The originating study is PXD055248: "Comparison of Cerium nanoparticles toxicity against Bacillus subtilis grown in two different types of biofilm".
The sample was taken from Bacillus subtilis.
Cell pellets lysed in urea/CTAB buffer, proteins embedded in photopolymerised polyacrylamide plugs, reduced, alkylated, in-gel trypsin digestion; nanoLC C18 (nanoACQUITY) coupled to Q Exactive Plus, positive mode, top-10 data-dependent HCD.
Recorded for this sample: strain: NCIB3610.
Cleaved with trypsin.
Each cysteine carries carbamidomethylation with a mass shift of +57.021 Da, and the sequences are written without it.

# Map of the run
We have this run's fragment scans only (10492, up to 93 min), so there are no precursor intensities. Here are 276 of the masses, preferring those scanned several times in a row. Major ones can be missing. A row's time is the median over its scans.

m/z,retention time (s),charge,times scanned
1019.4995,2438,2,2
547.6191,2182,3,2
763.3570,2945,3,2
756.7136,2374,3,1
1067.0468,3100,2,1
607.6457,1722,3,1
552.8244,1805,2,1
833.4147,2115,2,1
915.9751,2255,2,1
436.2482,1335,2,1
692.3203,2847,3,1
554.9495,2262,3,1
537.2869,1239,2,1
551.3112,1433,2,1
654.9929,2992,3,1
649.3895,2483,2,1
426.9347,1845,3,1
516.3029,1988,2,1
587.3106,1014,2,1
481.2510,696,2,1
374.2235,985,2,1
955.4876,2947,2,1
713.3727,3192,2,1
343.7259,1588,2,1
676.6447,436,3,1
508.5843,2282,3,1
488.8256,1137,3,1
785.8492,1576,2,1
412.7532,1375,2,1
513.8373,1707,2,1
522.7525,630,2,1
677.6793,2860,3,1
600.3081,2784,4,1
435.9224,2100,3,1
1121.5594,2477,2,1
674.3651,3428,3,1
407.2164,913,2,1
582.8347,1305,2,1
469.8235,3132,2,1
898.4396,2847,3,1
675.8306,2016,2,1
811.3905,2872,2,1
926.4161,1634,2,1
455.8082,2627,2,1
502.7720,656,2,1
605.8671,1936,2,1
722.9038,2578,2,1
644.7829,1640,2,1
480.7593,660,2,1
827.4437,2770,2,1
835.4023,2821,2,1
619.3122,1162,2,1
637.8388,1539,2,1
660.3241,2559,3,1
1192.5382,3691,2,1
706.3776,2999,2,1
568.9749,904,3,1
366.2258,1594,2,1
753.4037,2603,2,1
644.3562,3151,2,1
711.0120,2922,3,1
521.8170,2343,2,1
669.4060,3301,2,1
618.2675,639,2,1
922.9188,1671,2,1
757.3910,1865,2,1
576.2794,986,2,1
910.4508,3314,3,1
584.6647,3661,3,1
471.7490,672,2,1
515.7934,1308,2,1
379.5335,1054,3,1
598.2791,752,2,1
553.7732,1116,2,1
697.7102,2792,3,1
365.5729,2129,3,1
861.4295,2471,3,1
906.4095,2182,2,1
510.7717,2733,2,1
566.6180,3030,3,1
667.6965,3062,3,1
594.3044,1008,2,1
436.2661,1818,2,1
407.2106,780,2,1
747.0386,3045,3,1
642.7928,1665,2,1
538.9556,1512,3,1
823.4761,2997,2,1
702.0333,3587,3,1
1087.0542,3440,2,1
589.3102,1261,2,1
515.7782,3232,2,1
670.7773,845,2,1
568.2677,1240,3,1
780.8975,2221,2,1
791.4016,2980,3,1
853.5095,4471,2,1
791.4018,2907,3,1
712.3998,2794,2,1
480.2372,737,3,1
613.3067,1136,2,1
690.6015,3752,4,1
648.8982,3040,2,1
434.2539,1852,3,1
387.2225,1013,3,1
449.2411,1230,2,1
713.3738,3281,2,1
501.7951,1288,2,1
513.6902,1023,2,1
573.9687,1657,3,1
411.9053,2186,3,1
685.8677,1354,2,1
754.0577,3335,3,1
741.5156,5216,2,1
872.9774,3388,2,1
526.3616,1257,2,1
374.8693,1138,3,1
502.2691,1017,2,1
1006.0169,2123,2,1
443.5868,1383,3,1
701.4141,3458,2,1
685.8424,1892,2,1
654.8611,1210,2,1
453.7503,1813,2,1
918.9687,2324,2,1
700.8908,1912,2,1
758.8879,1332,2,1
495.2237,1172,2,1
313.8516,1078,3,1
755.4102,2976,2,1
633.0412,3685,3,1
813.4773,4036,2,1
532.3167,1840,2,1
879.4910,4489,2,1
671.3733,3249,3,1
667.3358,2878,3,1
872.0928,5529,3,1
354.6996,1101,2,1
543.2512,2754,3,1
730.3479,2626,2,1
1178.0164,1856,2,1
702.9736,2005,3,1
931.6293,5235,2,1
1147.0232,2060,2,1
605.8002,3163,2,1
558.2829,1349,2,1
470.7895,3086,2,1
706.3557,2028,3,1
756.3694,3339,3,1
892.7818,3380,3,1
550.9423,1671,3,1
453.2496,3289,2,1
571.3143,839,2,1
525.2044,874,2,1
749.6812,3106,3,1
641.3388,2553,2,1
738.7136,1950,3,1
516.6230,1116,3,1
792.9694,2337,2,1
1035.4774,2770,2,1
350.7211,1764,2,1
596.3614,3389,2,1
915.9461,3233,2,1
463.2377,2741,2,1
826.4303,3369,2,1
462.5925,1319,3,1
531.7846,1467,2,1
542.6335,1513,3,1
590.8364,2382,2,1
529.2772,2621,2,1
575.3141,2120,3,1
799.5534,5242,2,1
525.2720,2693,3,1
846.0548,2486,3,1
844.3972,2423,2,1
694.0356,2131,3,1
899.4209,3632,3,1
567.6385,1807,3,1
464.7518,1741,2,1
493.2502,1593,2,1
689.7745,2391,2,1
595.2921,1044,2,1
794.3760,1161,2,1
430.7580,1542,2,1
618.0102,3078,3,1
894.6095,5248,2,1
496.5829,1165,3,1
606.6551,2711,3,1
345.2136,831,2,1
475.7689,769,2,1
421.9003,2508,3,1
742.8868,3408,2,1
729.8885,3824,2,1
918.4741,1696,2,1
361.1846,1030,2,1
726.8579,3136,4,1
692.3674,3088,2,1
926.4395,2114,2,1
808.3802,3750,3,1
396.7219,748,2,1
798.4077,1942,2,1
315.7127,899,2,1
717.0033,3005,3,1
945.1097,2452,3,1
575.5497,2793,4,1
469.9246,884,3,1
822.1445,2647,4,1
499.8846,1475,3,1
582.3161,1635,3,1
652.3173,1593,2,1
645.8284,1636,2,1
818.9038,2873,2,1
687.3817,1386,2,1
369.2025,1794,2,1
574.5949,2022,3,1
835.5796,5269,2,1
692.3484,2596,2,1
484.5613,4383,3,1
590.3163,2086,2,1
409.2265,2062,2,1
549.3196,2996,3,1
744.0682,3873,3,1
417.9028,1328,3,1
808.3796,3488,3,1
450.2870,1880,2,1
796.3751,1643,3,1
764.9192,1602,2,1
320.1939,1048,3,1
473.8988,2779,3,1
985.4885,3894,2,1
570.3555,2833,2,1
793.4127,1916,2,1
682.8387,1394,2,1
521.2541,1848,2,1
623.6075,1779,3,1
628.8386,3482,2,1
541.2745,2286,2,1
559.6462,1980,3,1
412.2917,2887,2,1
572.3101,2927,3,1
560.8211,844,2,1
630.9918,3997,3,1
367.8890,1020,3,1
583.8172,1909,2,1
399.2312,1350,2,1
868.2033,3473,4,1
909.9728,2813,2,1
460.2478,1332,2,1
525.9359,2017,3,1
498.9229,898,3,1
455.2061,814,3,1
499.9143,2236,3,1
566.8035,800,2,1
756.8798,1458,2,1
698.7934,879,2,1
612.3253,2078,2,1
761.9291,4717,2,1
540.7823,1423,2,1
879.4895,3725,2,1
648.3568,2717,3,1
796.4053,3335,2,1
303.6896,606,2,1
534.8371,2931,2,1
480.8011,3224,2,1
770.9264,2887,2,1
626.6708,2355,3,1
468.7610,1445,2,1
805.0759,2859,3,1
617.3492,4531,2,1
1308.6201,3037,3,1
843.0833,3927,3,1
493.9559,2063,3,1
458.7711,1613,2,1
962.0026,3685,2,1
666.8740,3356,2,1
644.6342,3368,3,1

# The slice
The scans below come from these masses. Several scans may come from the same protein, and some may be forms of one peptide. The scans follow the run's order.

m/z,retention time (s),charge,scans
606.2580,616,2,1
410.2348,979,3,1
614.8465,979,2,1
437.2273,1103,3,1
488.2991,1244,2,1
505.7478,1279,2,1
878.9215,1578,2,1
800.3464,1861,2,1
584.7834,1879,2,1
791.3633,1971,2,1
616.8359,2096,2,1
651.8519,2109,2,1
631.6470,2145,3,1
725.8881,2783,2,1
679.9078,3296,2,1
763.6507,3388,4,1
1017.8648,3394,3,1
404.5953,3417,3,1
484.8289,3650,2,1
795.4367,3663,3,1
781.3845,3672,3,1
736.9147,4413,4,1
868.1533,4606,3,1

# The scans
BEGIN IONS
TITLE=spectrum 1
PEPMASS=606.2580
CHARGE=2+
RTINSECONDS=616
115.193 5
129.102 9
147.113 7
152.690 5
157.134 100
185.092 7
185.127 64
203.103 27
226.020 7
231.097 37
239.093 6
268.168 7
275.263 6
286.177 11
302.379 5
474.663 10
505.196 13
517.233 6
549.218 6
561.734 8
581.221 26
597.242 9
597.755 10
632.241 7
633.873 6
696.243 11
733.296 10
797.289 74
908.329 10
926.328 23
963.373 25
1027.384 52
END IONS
Assignment: ALTETDGDM[Oxidation]DK
Conf.: firm, 99%
Peak annotations: 129.102 (y(1)-18); 147.113 (y(1)); 157.134 (a(2)); 185.127 (b(2)); 203.103 (internal TE-28); 231.097 (internal TE); 268.168 (b(3)-18); 286.177 (b(3)); 505.196 (y(9)-18^2+); 561.734 (y(10)-18^2+); 581.221 (y(5)); 597.242 (precursor-18^2+); 597.755 (precursor-17^2+); 696.243 (y(6)); 733.296 (y(7)-64); 797.289 (y(7)); 908.329 (y(8)-18); 926.328 (y(8)); 1027.384 (y(9))

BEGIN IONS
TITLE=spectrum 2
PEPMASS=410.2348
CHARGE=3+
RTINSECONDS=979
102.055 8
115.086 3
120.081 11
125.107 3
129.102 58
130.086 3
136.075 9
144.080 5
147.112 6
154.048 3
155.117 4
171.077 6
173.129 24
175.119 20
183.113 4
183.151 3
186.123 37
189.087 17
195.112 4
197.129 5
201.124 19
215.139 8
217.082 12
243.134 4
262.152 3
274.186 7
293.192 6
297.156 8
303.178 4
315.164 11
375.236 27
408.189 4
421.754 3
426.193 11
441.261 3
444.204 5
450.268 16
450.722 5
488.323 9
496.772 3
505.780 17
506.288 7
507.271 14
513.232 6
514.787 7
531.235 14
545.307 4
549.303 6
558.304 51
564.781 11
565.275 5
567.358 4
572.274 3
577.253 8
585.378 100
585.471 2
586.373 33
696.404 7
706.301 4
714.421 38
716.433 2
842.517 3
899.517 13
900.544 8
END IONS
Assignment: LSEGKEPLTVR
Conf.: firm, 99%
Peak annotations: 102.055 (E immonium); 173.129 (a(2)); 175.119 (y(1)); 183.113 (b(2)-18); 186.123 (internal GK); 189.087 (internal SE-28); 197.129 (internal LT-18); 201.124 (b(2)); 215.139 (internal LT); 217.082 (internal SE); 274.186 (y(2)); 293.192 (y(5)^2+); 297.156 (internal EGK-18); 315.164 (internal EGK); 375.236 (y(3)); 421.754 (y(7)^2+); 441.261 (y(8)-18^2+); 450.268 (y(8)^2+); 488.323 (y(4)); 505.780 (y(9)-18^2+); 514.787 (y(9)^2+); 549.303 (y(10)-18^2+); 558.304 (y(10)^2+); 567.358 (y(5)-18); 585.378 (y(5)); 696.404 (y(6)-18); 714.421 (y(6)); 842.517 (y(7)); 899.517 (y(8))

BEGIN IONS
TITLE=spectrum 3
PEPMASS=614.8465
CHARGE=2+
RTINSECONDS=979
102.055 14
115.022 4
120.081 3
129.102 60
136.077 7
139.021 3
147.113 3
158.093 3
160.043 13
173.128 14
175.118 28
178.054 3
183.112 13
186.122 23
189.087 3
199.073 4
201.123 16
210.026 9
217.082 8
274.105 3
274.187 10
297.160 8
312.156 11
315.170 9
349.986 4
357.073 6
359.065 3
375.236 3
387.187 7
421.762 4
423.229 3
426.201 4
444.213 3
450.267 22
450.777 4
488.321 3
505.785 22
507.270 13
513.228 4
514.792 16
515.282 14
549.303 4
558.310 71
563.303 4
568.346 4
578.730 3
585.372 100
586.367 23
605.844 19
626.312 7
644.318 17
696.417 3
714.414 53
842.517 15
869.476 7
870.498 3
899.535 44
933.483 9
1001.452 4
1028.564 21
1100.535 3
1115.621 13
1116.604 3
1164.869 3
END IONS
Same neutral mass as scan 2, at another charge and at about the same time. Shared peaks include that scan's y(5), y(6), y(7), y(7)^2+, y(8), y(8)^2+, y(9)^2+ and y(10)^2+.
Assignment: LSEGKEPLTVR
Conf.: firm, 99%
Peak annotations: 102.055 (E immonium); 158.093 (y(1)-17); 173.128 (a(2)); 175.118 (y(1)); 183.112 (b(2)-18); 186.122 (internal GK); 189.087 (internal SE-28); 199.073 (internal SE-18); 201.123 (b(2)); 217.082 (internal SE); 274.105 (internal SEG); 274.187 (y(2)); 312.156 (b(3)-18); 375.236 (y(3)); 387.187 (b(4)); 421.762 (y(7)^2+); 450.267 (y(8)^2+); 488.321 (y(4)); 505.785 (y(9)-18^2+); 514.792 (y(9)^2+); 515.282 (b(5)); 549.303 (y(10)-18^2+); 558.310 (y(10)^2+); 568.346 (y(5)-17); 585.372 (y(5)); 605.844 (precursor-18^2+); 626.312 (b(6)-18); 644.318 (b(6)); 696.417 (y(6)-18); 714.414 (y(6)); 842.517 (y(7)); 899.535 (y(8)); 1028.564 (y(9)); 1115.621 (y(10))

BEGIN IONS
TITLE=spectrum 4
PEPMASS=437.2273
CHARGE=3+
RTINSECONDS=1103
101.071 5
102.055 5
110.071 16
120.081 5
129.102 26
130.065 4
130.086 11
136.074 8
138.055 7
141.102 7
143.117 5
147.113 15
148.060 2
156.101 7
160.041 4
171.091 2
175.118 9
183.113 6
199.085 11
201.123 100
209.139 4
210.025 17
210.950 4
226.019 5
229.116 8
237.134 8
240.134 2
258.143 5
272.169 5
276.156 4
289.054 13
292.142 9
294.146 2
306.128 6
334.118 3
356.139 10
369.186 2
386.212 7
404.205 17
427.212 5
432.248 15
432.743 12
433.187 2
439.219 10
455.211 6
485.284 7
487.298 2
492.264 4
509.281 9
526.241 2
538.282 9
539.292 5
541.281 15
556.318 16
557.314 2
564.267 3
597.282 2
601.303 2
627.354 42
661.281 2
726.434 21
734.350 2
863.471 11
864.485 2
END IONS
Assignment: DIAM[Oxidation]HVAAVNPR
Conf.: firm, 99%
Peak annotations: 110.071 (H immonium); 175.118 (y(1)); 201.123 (a(2)); 209.139 (internal HV-28); 229.116 (b(2)); 237.134 (internal HV); 272.169 (y(2)); 356.139 (internal AM[Oxidation]H); 369.186 (y(3)-17); 386.212 (y(3)); 432.248 (y(8)^2+); 485.284 (y(4)); 509.281 (y(10)-64^2+); 539.292 (y(5)-17); 541.281 (y(10)^2+); 556.318 (y(5)); 627.354 (y(6)); 726.434 (y(7)); 863.471 (y(8))

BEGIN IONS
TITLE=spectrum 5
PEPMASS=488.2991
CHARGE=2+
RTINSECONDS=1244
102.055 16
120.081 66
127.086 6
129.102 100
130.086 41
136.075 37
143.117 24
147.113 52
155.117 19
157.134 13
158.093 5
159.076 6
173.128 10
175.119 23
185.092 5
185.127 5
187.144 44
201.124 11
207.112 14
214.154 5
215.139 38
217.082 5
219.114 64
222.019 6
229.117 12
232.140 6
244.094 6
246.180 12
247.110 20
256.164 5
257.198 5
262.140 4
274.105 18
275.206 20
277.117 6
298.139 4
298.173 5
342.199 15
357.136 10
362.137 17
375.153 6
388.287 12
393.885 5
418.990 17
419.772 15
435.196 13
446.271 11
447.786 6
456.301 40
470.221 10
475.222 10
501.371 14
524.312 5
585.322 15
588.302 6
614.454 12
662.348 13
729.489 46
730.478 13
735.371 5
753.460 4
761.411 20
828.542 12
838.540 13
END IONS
Assignment: M[Oxidation]VDIIIKK
Conf.: firm, 99%
Peak annotations: 129.102 (y(1)-18); 130.086 (y(1)-17); 147.113 (y(1)); 219.114 (a(2)); 247.110 (b(2)); 275.206 (y(2)); 298.139 (b(3)-64); 342.199 (internal DII); 362.137 (b(3)); 388.287 (y(3)); 475.222 (b(4)); 501.371 (y(4)); 588.302 (b(5)); 614.454 (y(5)); 729.489 (y(6)); 828.542 (y(7))

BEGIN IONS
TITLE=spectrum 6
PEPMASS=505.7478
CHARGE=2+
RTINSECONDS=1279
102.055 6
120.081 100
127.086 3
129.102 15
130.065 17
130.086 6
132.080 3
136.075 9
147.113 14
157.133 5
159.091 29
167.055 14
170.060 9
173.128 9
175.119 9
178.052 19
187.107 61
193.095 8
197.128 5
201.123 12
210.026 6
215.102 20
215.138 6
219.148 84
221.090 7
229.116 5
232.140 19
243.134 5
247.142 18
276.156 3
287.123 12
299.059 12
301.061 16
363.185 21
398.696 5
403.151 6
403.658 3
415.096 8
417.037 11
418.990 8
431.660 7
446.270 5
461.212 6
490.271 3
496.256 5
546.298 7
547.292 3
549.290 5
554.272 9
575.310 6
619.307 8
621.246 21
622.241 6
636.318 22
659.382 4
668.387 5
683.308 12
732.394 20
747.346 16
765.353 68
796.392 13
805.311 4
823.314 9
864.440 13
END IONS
Assignment: DVLEM[Oxidation]M[Oxidation]IK
Conf.: firm, 98%
Peak annotations: 102.055 (E immonium); 129.102 (y(1)-18); 130.086 (y(1)-17); 147.113 (y(1)); 187.107 (a(2)); 215.102 (b(2)); 398.696 (y(6)^2+); 490.271 (y(4)-64); 554.272 (y(4)); 619.307 (y(5)-64); 683.308 (y(5)); 732.394 (y(6)-64); 796.392 (y(6))

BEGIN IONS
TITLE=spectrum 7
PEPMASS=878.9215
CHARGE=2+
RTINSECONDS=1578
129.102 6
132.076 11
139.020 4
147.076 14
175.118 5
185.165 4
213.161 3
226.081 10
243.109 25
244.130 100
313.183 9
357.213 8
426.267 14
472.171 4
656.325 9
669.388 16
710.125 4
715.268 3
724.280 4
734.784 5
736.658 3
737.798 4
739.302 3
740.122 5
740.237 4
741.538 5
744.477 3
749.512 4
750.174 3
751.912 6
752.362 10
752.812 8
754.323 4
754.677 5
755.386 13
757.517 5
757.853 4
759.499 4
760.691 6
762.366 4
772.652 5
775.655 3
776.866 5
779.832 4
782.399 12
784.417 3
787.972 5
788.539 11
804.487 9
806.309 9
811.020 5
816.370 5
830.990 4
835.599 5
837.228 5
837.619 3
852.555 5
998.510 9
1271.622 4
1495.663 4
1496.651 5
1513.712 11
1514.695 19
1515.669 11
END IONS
Assignment: NQGGDSSIVDDPSKLPQ
Conf.: firm, 99%
Peak annotations: 147.076 (y(1)); 226.081 (b(2)-17); 243.109 (b(2)); 244.130 (y(2)); 357.213 (y(3)); 426.267 (internal PSKL); 472.171 (b(5)); 669.388 (y(6)); 784.417 (y(7)); 998.510 (y(9)); 1513.712 (b(15))

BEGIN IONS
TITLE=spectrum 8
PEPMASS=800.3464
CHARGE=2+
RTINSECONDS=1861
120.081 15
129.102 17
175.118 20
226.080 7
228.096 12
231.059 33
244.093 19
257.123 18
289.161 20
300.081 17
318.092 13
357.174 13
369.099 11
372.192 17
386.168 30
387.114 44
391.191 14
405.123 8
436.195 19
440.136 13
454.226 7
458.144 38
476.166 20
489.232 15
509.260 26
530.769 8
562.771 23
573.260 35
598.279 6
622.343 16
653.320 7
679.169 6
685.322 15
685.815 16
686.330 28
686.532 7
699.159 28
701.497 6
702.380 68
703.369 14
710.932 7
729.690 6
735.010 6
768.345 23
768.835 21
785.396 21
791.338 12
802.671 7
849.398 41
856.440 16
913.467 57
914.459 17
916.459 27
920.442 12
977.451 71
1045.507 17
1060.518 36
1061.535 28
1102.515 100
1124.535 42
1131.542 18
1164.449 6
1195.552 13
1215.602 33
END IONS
Assignment: DDSSAFGAYLHM[Oxidation]GGR
Conf.: firm, 99%
Peak annotations: 120.081 (F immonium); 175.118 (y(1)); 231.059 (b(2)); 289.161 (y(3)); 300.081 (b(3)-18); 318.092 (b(3)); 387.114 (b(4)-18); 405.123 (b(4)); 436.195 (y(4)); 458.144 (b(5)-18); 476.166 (b(5)); 489.232 (y(9)^2+); 530.769 (y(10)-64^2+); 562.771 (y(10)^2+); 573.260 (y(5)); 598.279 (y(11)^2+); 622.343 (y(6)-64); 653.320 (y(13)-64^2+); 685.322 (y(13)^2+); 686.330 (y(6)); 768.345 (precursor-64^2+); 785.396 (y(7)-64); 791.338 (precursor-18^2+); 849.398 (y(7)); 856.440 (y(8)-64); 920.442 (y(8)); 977.451 (y(9)); 1124.535 (y(10)); 1195.552 (y(11))
Likely also present: AANELGEDVPTISER (2+, m/z 800.89): 257.123 (b(3)); 386.168 (b(4)); 391.191 (y(3)); 1045.507 (y(9))

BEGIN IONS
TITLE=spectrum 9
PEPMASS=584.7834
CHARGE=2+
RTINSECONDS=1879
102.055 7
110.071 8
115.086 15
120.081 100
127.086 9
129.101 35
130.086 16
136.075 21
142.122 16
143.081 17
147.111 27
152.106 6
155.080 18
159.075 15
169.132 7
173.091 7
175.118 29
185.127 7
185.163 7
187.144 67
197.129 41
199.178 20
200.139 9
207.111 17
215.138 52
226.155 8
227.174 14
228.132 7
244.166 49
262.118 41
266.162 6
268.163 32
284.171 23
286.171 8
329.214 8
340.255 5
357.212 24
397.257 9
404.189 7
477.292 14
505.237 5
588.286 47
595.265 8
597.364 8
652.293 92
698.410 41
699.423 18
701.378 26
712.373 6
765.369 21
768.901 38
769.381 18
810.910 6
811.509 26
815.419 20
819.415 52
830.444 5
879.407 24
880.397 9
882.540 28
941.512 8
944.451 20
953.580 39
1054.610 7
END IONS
Assignment: AAFNIGCM[Oxidation]IR
Conf.: firm, 99%
Peak annotations: 115.086 (a(2)); 120.081 (F immonium); 143.081 (b(2)); 175.118 (y(1)); 404.189 (b(4)); 505.237 (y(8)-17^2+); 588.286 (y(5)-64); 595.265 (y(4)); 652.293 (y(5)); 765.369 (y(6)); 815.419 (y(7)-64); 879.407 (y(7))

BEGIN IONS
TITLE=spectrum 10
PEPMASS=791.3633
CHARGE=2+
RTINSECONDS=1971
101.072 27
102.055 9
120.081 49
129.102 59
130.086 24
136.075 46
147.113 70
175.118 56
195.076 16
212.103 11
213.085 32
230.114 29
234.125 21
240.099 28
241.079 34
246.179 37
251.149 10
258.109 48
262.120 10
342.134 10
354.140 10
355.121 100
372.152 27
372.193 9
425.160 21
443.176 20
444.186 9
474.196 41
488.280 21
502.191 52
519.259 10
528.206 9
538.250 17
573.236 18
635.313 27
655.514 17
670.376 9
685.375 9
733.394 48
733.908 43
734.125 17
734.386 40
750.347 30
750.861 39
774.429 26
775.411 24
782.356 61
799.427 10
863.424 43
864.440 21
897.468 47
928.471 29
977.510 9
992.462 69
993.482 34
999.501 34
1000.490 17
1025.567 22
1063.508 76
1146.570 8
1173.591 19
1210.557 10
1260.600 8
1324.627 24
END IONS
Assignment: QENFAEEVM[Oxidation]NQVK
Conf.: firm, 99%
Peak annotations: 101.072 (a(1)); 102.055 (E immonium); 120.081 (F immonium); 129.102 (y(1)-18); 130.086 (y(1)-17); 147.113 (y(1)); 230.114 (a(2)); 234.125 (internal NF-28); 240.099 (b(2)-18); 241.079 (b(2)-17); 246.179 (y(2)); 258.109 (b(2)); 262.120 (internal NF); 354.140 (b(3)-18); 355.121 (b(3)-17); 372.152 (b(3)); 488.280 (y(4)); 502.191 (b(4)-17); 573.236 (b(5)-17); 635.313 (y(5)); 734.386 (y(6)); 782.356 (precursor-18^2+); 799.427 (y(7)-64); 863.424 (y(7)); 928.471 (y(8)-64); 992.462 (y(8)); 999.501 (y(9)-64); 1063.508 (y(9)); 1146.570 (y(10)-64); 1210.557 (y(10)); 1324.627 (y(11))

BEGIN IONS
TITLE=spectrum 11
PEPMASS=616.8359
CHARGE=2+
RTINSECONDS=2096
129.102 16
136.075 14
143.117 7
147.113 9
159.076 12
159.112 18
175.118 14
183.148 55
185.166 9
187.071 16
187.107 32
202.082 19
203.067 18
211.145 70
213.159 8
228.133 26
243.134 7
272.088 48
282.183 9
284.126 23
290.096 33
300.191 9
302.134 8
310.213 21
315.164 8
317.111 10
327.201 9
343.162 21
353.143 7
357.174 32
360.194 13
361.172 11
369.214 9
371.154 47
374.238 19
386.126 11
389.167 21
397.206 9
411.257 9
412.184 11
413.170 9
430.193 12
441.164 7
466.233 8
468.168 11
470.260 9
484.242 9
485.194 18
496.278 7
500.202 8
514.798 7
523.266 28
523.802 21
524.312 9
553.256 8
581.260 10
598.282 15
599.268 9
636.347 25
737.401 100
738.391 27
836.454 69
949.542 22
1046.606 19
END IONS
Assignment: GEPLVTLYANR
Conf.: firm, 99%
Peak annotations: 136.075 (Y immonium); 159.076 (a(2)); 175.118 (y(1)); 187.071 (b(2)); 284.126 (b(3)); 310.213 (internal PLV); 360.194 (y(3)); 369.214 (a(4)); 397.206 (b(4)); 411.257 (internal PLVT); 496.278 (b(5)); 514.798 (y(9)-18^2+); 523.266 (y(4)); 523.802 (y(9)^2+); 636.347 (y(5)); 737.401 (y(6)); 836.454 (y(7)); 949.542 (y(8)); 1046.606 (y(9))

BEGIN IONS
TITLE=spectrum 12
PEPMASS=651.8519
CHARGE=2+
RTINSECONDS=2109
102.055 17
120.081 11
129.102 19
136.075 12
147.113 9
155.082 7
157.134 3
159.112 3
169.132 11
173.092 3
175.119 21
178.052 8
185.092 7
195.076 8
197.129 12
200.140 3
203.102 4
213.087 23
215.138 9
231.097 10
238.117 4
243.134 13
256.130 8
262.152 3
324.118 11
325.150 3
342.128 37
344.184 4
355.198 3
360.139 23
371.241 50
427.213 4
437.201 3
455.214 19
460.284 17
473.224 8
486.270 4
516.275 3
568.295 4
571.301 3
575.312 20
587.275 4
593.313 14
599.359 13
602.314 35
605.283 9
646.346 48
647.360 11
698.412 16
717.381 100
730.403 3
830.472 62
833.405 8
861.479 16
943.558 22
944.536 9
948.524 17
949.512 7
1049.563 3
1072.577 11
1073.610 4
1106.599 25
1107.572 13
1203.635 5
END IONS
Assignment: VPGTSYVLDPVR
Conf.: good, 90%
Peak annotations: 136.075 (Y immonium); 169.132 (a(2)); 175.119 (y(1)); 197.129 (b(2)); 238.117 (internal PGT-18); 256.130 (internal PGT); 355.198 (b(4)); 371.241 (y(3)); 486.270 (y(4)); 516.275 (y(9)-18^2+); 587.275 (b(6)-18); 593.313 (y(11)-18^2+); 599.359 (y(5)); 602.314 (y(11)^2+); 605.283 (b(6)); 698.412 (y(6)); 861.479 (y(7)); 948.524 (y(8)); 1049.563 (y(9)); 1106.599 (y(10)); 1203.635 (y(11))
Likely also present: ETELLAADVVSR (2+, m/z 651.85): 231.097 (b(2)); 262.152 (y(2)); 360.139 (b(3)); 473.224 (b(4)); 575.312 (y(5)); 830.472 (y(8)); 943.558 (y(9))

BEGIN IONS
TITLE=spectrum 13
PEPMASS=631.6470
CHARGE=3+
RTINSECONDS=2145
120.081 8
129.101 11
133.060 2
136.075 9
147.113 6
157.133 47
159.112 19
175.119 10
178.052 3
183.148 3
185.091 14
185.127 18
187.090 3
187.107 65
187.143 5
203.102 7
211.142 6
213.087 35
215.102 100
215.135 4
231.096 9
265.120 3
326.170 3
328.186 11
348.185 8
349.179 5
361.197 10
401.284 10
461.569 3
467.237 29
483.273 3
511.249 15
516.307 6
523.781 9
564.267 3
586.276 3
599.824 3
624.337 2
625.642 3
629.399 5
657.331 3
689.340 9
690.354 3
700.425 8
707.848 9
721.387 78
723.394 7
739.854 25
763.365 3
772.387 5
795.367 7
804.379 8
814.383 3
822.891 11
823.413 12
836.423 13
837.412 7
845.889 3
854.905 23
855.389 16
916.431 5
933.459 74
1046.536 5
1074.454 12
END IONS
Assignment: ALTETDGDM[Oxidation]DKAIDLLR
Conf.: firm, 99%
Peak annotations: 157.133 (a(2)); 175.119 (y(1)); 185.127 (b(2)); 401.284 (y(3)); 516.307 (y(4)); 625.642 (precursor-18^3+); 629.399 (y(5)); 657.331 (y(12)-64^2+); 689.340 (y(12)^2+); 700.425 (y(6)); 739.854 (y(13)^2+); 795.367 (y(14)-18^2+); 804.379 (y(14)^2+); 845.889 (y(15)-18^2+); 854.905 (y(15)^2+)

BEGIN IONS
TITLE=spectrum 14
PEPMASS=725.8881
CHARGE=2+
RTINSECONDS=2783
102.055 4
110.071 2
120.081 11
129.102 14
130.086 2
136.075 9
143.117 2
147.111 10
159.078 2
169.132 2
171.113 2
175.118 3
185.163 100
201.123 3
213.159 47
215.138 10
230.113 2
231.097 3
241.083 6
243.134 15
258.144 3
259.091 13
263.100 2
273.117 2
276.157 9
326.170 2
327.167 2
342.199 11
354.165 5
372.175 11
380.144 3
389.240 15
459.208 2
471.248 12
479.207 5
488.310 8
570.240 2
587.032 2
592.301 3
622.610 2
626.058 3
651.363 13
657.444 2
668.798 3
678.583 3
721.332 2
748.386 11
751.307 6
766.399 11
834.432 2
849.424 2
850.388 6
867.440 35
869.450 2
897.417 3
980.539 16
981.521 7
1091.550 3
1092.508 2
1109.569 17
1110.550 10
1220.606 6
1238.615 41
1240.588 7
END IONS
Assignment: VIEEITDYVLEK
Conf.: firm, 99%
Peak annotations: 102.055 (E immonium); 129.102 (y(1)-18); 130.086 (y(1)-17); 136.075 (Y immonium); 147.111 (y(1)); 185.163 (a(2)); 213.159 (b(2)); 215.138 (internal IT); 231.097 (internal EE-28); 241.083 (internal EE-18); 243.134 (internal IE); 258.144 (y(2)-18); 259.091 (internal EE); 276.157 (y(2)); 342.199 (b(3)); 354.165 (internal IEE-18); 372.175 (internal IEE); 380.144 (internal TDY); 389.240 (y(3)); 459.208 (internal EITD); 471.248 (b(4)); 488.310 (y(4)); 651.363 (y(5)); 748.386 (y(6)-18); 766.399 (y(6)); 849.424 (y(7)-18); 867.440 (y(7)); 980.539 (y(8)); 1091.550 (y(9)-18); 1109.569 (y(9)); 1220.606 (y(10)-18); 1238.615 (y(10))

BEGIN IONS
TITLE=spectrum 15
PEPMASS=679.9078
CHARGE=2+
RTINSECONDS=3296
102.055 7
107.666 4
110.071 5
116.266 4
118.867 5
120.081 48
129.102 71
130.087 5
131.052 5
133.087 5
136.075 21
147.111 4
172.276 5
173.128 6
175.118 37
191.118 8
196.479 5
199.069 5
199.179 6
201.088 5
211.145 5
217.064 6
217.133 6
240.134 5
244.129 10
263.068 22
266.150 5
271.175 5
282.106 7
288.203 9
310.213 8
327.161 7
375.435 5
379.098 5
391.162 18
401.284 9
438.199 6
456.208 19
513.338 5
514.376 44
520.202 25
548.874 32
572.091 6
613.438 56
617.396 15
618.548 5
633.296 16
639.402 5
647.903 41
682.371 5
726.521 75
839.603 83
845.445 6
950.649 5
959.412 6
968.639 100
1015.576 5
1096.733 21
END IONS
Assignment: M[Oxidation]DKELLVLLLR
Conf.: firm, 99%
Peak annotations: 102.055 (E immonium); 175.118 (y(1)); 199.069 (b(2)-64); 244.129 (internal DK); 263.068 (b(2)); 271.175 (y(2)-17); 288.203 (y(2)); 391.162 (b(3)); 401.284 (y(3)); 456.208 (b(4)-64); 514.376 (y(4)); 520.202 (b(4)); 548.874 (y(9)^2+); 613.438 (y(5)); 633.296 (b(5)); 647.903 (precursor-64^2+); 682.371 (b(6)-64); 726.521 (y(6)); 839.603 (y(7)); 845.445 (b(7)); 950.649 (y(8)-18); 968.639 (y(8)); 1096.733 (y(9))

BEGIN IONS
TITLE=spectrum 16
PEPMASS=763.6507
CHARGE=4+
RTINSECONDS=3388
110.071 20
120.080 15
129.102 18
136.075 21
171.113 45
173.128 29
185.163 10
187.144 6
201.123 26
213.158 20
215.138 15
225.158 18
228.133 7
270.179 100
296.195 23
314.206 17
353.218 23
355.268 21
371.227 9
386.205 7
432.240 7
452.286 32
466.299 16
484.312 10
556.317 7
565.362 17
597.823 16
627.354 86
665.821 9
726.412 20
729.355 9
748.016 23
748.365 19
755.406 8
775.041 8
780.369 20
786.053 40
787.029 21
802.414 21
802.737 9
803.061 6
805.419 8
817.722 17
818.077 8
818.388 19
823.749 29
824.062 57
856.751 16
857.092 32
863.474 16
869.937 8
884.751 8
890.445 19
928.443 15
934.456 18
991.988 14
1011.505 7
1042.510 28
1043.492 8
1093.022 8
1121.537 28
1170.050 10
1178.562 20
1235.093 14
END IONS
Against scan 4, the neutral mass is about 1741.91 Da heavier. The peaks in common include scan 4's y(3), y(5), y(6), y(8) and y(8)^2+.
Assignment: IGVLTVLNGTTDEETAKDIAM[Oxidation]HVAAVNPR
Conf.: firm, 99%
Peak annotations: 110.071 (H immonium); 171.113 (b(2)); 173.128 (internal TV-28); 185.163 (internal VL-28); 187.144 (internal LT-28); 201.123 (internal TV); 213.158 (internal VL); 215.138 (internal LT); 228.133 (internal LN); 270.179 (b(3)); 296.195 (internal VLT-18); 314.206 (internal VLT); 371.227 (internal GVLT); 386.205 (y(3)); 432.240 (y(8)^2+); 466.299 (b(5)-18); 484.312 (b(5)); 556.317 (y(5)); 565.362 (b(6)-18); 597.823 (y(11)^2+); 627.354 (y(6)); 726.412 (y(7)); 748.016 (y(21)^3+); 786.053 (y(22)^3+); 805.419 (y(15)^2+); 823.749 (y(23)^3+); 856.751 (y(24)^3+); 857.092 (y(24)^3+ M+1); 863.474 (y(8)); 869.937 (y(16)^2+); 890.445 (y(25)^3+); 934.456 (y(17)^2+); 991.988 (y(18)^2+); 1042.510 (y(19)^2+); 1093.022 (y(20)^2+); 1121.537 (y(21)^2+); 1170.050 (y(22)-17^2+); 1178.562 (y(22)^2+); 1235.093 (y(23)^2+)

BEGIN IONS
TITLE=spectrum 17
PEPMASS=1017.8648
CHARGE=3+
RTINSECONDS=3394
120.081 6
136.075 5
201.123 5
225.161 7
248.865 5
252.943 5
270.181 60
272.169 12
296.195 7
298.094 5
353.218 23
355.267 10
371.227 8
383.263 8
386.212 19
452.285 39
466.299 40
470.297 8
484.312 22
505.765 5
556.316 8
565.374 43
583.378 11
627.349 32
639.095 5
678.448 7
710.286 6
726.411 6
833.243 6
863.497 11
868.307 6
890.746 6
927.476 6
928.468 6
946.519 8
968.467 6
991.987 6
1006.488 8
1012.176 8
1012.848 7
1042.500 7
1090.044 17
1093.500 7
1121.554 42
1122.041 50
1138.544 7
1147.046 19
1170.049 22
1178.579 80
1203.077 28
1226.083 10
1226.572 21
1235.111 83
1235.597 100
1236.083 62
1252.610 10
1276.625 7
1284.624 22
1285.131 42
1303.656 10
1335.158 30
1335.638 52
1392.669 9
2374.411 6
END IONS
Same neutral mass as scan 16, in a different charge state and at about the same time. The peaks in common include scan 16's y(3), y(5), y(6), y(18)^2+, y(19)^2+, y(21)^2+, y(22)^2+ and y(23)^2+.
Assignment: IGVLTVLNGTTDEETAKDIAM[Oxidation]HVAAVNPR
Conf.: firm, 99%
Peak annotations: 201.123 (internal TV); 270.181 (b(3)); 272.169 (y(2)); 355.267 (a(4)); 371.227 (internal GVLT); 383.263 (b(4)); 386.212 (y(3)); 466.299 (b(5)-18); 484.312 (b(5)); 505.765 (y(9)^2+); 556.316 (y(5)); 565.374 (b(6)-18); 583.378 (b(6)); 627.349 (y(6)); 678.448 (b(7)-18); 863.497 (y(8)); 946.519 (y(9)-64); 991.987 (y(18)^2+); 1012.176 (precursor-17^3+); 1042.500 (y(19)^2+); 1121.554 (y(21)^2+); 1170.049 (y(22)-17^2+); 1178.579 (y(22)^2+); 1226.083 (y(23)-18^2+); 1226.572 (y(23)-17^2+); 1235.111 (y(23)^2+); 1284.624 (y(24)^2+); 1285.131 (y(24)^2+ M+1); 1335.158 (y(25)^2+)

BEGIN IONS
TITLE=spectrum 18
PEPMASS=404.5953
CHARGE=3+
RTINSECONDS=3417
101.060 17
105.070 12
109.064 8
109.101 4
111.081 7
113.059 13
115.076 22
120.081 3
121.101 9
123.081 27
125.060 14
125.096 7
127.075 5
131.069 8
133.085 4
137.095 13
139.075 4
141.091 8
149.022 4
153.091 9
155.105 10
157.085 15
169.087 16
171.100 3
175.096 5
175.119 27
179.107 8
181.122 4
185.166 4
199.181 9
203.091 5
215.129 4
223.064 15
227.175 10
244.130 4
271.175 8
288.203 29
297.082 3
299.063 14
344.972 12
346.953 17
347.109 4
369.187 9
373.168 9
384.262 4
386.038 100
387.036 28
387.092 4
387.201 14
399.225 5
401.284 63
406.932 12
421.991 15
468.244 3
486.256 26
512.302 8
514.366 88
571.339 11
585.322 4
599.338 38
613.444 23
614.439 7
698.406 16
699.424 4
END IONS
Against scan 15, this peptide measures about 147.04 Da lighter. Shared peaks include scan 15's y(1), y(2), y(3), y(4) and y(5). Moved by the same mass: that scan's b(3) to 244.130 (b(2) here), b(4) to 373.168 (b(3) here), b(5) to 486.256 (b(4) here), b(7) to 698.406 (b(6) here).
Assignment: DKELLVLLLR
Conf.: firm, 99%
Peak annotations: 175.119 (y(1)); 244.130 (b(2)); 271.175 (y(2)-17); 288.203 (y(2)); 373.168 (b(3)); 384.262 (y(3)-17); 401.284 (y(3)); 468.244 (b(4)-18); 486.256 (b(4)); 514.366 (y(4)); 599.338 (b(5)); 613.444 (y(5)); 698.406 (b(6))

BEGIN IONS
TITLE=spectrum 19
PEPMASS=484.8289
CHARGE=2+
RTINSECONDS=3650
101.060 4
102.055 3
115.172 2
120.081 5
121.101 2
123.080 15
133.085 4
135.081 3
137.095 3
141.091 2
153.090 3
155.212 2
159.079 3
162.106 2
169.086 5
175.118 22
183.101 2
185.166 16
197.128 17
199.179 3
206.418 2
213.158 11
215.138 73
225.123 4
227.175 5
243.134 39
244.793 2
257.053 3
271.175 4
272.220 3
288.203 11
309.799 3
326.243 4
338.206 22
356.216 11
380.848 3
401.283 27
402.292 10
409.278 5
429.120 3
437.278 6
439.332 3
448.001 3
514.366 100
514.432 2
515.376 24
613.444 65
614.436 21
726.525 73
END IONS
Relative to scan 18, this peptide measures about 243.12 Da lighter. The peaks in common include that scan's y(1), y(2), y(3), y(4) and y(5). Moved by the same mass: that scan's b(4) to 243.134 (b(2) here), b(5) to 356.216 (b(3) here).
Assignment: ELLVLLLR
Conf.: firm, 99%
Peak annotations: 102.055 (a(1)); 175.118 (y(1)); 185.166 (internal LV-28); 199.179 (internal LL-28); 213.158 (internal LV); 215.138 (a(2)); 225.123 (b(2)-18); 227.175 (internal LL); 243.134 (b(2)); 271.175 (y(2)-17); 288.203 (y(2)); 326.243 (internal LLV); 338.206 (b(3)-18); 356.216 (b(3)); 401.283 (y(3)); 437.278 (b(4)-18); 514.366 (y(4)); 613.444 (y(5)); 726.525 (y(6))

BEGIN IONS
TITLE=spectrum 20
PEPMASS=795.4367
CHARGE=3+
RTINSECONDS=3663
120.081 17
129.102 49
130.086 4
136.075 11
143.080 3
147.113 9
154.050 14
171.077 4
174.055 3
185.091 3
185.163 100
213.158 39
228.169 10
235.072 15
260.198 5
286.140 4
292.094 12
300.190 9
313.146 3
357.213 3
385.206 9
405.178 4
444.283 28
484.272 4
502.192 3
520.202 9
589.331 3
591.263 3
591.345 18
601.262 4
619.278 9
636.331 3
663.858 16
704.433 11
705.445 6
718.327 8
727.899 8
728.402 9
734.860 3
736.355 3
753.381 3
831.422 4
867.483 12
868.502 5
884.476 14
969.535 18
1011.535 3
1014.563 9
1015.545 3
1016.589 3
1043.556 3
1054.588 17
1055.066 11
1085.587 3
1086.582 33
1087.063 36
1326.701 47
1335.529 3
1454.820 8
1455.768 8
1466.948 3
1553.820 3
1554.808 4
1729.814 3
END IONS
Assignment: LVSM[Oxidation]GLDVVKPSGAFYIFPSIK
Conf.: firm, 99%
Peak annotations: 120.081 (F immonium); 129.102 (y(1)-18); 130.086 (y(1)-17); 136.075 (Y immonium); 147.113 (y(1)); 185.091 (internal PS); 185.163 (a(2)); 213.158 (b(2)); 228.169 (internal VK); 235.072 (internal SM[Oxidation]); 260.198 (y(2)); 286.140 (internal GLD); 292.094 (internal SM[Oxidation]G); 300.190 (b(3)); 313.146 (internal PSGA); 385.206 (internal GLDV); 405.178 (internal SM[Oxidation]GL); 444.283 (y(4)); 591.345 (y(5)); 663.858 (y(12)^2+); 704.433 (y(6)); 727.899 (y(13)^2+); 728.402 (y(13)^2+ M+1); 831.422 (b(8)); 867.483 (y(7)); 884.476 (y(16)^2+); 969.535 (y(18)^2+); 1014.563 (y(8)); 1085.587 (y(9)); 1086.582 (y(20)^2+); 1326.701 (y(12)); 1454.820 (y(13))

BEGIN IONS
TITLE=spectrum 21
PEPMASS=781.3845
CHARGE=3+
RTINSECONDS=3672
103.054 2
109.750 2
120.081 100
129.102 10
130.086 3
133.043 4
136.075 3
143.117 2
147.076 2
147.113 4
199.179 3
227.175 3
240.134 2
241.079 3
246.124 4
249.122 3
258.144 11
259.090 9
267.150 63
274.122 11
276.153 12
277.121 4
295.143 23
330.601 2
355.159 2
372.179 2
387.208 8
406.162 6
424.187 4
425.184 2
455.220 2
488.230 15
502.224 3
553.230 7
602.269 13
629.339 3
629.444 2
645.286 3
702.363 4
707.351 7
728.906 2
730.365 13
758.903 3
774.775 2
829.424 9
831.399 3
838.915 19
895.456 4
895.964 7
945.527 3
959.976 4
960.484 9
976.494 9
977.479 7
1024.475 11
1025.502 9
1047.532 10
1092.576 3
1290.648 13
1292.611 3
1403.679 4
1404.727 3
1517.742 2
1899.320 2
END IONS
Assignment: FFEEICLLDQAFVKNPDEK
Conf.: firm, 99%
Peak annotations: 120.081 (F immonium); 129.102 (y(1)-18); 130.086 (y(1)-17); 133.043 (C(cam) immonium); 147.113 (y(1)); 199.179 (internal LL-28); 227.175 (internal LL); 241.079 (internal EE-18); 246.124 (internal IC-28); 258.144 (y(2)-18); 259.090 (internal EE); 267.150 (a(2)); 274.122 (internal IC); 276.153 (y(2)); 295.143 (b(2)); 406.162 (internal FEE); 424.187 (b(3)); 455.220 (internal KNPD); 488.230 (y(4)); 553.230 (b(4)); 602.269 (y(5)); 702.363 (y(12)^2+); 730.365 (y(6)); 758.903 (y(13)^2+); 829.424 (y(7)); 838.915 (y(14)^2+); 895.456 (y(15)^2+); 895.964 (y(15)^2+ M+1); 959.976 (y(16)^2+); 960.484 (y(16)^2+ M+1); 976.494 (y(8)); 1025.502 (b(17)-17^2+); 1047.532 (y(9)); 1290.648 (y(11))

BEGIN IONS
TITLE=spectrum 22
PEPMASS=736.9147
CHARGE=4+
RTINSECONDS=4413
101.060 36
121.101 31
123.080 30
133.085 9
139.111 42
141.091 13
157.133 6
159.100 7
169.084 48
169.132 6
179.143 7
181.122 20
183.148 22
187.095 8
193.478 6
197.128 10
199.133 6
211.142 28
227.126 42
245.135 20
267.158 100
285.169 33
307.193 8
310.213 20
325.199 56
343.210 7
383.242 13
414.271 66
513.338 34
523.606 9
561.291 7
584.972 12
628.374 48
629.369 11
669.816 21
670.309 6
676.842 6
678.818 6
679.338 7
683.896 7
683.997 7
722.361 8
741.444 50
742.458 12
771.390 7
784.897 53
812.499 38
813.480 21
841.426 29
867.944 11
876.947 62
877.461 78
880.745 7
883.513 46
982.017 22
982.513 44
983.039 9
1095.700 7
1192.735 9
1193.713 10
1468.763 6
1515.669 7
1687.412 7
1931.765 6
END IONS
Assignment: VDKHSTGGVGDTTTLVLAPLVAALDVPVAK
Conf.: good, 90%
Peak annotations: 310.213 (internal PLV); 414.271 (y(4)); 513.338 (y(5)); 523.606 (b(16)^3+); 561.291 (b(17)^3+); 584.972 (b(18)^3+); 628.374 (y(6)); 669.816 (b(14)-18^2+); 670.309 (b(14)-17^2+); 678.818 (b(14)^2+); 741.444 (y(7)); 784.897 (b(16)^2+); 812.499 (y(8)); 841.426 (b(17)^2+); 867.944 (b(18)-18^2+); 876.947 (b(18)^2+); 883.513 (y(9)); 982.017 (b(20)^2+); 982.513 (b(20)^2+ M+1); 1192.735 (y(12))

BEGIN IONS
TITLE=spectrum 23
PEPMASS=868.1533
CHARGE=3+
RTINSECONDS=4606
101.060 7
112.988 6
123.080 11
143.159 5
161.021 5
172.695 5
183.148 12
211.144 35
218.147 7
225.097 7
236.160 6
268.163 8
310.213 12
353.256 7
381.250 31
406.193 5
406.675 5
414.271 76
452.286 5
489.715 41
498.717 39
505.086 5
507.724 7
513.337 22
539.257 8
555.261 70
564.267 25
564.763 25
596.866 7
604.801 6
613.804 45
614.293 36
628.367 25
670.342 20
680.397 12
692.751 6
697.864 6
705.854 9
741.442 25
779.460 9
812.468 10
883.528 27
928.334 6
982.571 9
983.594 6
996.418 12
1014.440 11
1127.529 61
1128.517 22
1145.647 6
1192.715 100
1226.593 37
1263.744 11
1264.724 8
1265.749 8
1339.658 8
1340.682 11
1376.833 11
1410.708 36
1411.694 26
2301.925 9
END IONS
Against scan 22, this peptide measures about 342.19 Da lighter. The peaks in common include scan 22's y(4), y(5), y(6), y(7), y(9) and y(12). Shifted by that mass, divided by the ion's charge: scan 22's b(14)^2+ to 507.724 (b(11)^2+ here), b(16)^2+ to 613.804 (b(13)^2+ here), b(17)^2+ to 670.342 (b(14)^2+ here), b(18)^2+ to 705.854 (b(15)^2+ here).
Assignment: HSTGGVGDTTTLVLAPLVAALDVPVAK
Conf.: firm, 99%
Peak annotations: 183.148 (internal PL-28); 211.144 (internal PL); 218.147 (y(2)); 225.097 (b(2)); 268.163 (internal PVA); 310.213 (internal PLV); 381.250 (internal VLAP); 406.675 (b(9)^2+); 414.271 (y(4)); 452.286 (internal PLVAA); 498.717 (b(11)-18^2+); 507.724 (b(11)^2+); 513.337 (y(5)); 539.257 (b(6)); 555.261 (b(12)-18^2+); 564.267 (b(12)^2+); 564.763 (b(12)^2+ M+1); 596.866 (y(12)^2+); 604.801 (b(13)-18^2+); 613.804 (b(13)^2+); 628.367 (y(6)); 670.342 (b(14)^2+); 705.854 (b(15)^2+); 741.442 (y(7)); 812.468 (y(8)); 883.528 (y(9)); 982.571 (y(10)); 996.418 (b(11)-18); 1014.440 (b(11)); 1127.529 (b(12)); 1192.715 (y(12)); 1226.593 (b(13)); 1263.744 (y(13)); 1339.658 (b(14)); 1376.833 (y(14)); 1410.708 (b(15))

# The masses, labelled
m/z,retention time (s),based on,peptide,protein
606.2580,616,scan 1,ALTETDGDM[Oxidation]DK,tsf
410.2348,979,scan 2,LSEGKEPLTVR,mmgE
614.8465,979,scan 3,LSEGKEPLTVR,mmgE
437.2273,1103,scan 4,DIAM[Oxidation]HVAAVNPR,tsf
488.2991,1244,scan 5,M[Oxidation]VDIIIKK,pdp
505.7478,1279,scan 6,DVLEM[Oxidation]M[Oxidation]IK,mmgE
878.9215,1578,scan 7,NQGGDSSIVDDPSKLPQ,pdp
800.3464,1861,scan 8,DDSSAFGAYLHM[Oxidation]GGR,tsf
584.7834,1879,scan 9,AAFNIGCM[Oxidation]IR,mmgE
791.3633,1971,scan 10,QENFAEEVM[Oxidation]NQVK,tsf
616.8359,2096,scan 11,GEPLVTLYANR,pdp
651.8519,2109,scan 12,VPGTSYVLDPVR,mmgE
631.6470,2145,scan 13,ALTETDGDM[Oxidation]DKAIDLLR,tsf
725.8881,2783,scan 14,VIEEITDYVLEK,mmgE
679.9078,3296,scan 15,M[Oxidation]DKELLVLLLR,yoeA
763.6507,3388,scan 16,IGVLTVLNGTTDEETAKDIAM[Oxidation]HVAAVNPR,tsf
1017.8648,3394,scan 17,IGVLTVLNGTTDEETAKDIAM[Oxidation]HVAAVNPR,tsf
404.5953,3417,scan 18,DKELLVLLLR,yoeA
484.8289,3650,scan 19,ELLVLLLR,yoeA
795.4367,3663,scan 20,LVSM[Oxidation]GLDVVKPSGAFYIFPSIK,dapX
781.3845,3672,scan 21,FFEEICLLDQAFVKNPDEK,tsf
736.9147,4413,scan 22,VDKHSTGGVGDTTTLVLAPLVAALDVPVAK,pdp
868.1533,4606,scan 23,HSTGGVGDTTTLVLAPLVAALDVPVAK,pdp

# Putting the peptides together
- Scans 1, 4, 8, 10, 13, 16, 17 and 21: 7 peptides of Elongation factor Ts (tsf, P80700). These scans cover residues 25-41, 147-190, 234-252 and 280-292 of its 293 residues.
- Scans 2, 3, 6, 9, 12 and 14: 5 peptides of Citrate/2-methylcitrate dehydratase (mmgE, P45859). These scans cover residues 7-18, 68-89 and 124-142 of its 472 residues.
- Scans 5, 7, 11, 22 and 23: 5 peptides of Pyrimidine-nucleoside phosphorylase (pdp, P39142). These scans cover residues 3-10, 79-108, 315-331 and 391-401 of its 433 residues.
- Scans 15, 18 and 19: 3 peptides of Probable multidrug resistance protein YoeA (yoeA, O34474). These scans cover residues 243-253 of its 463 residues.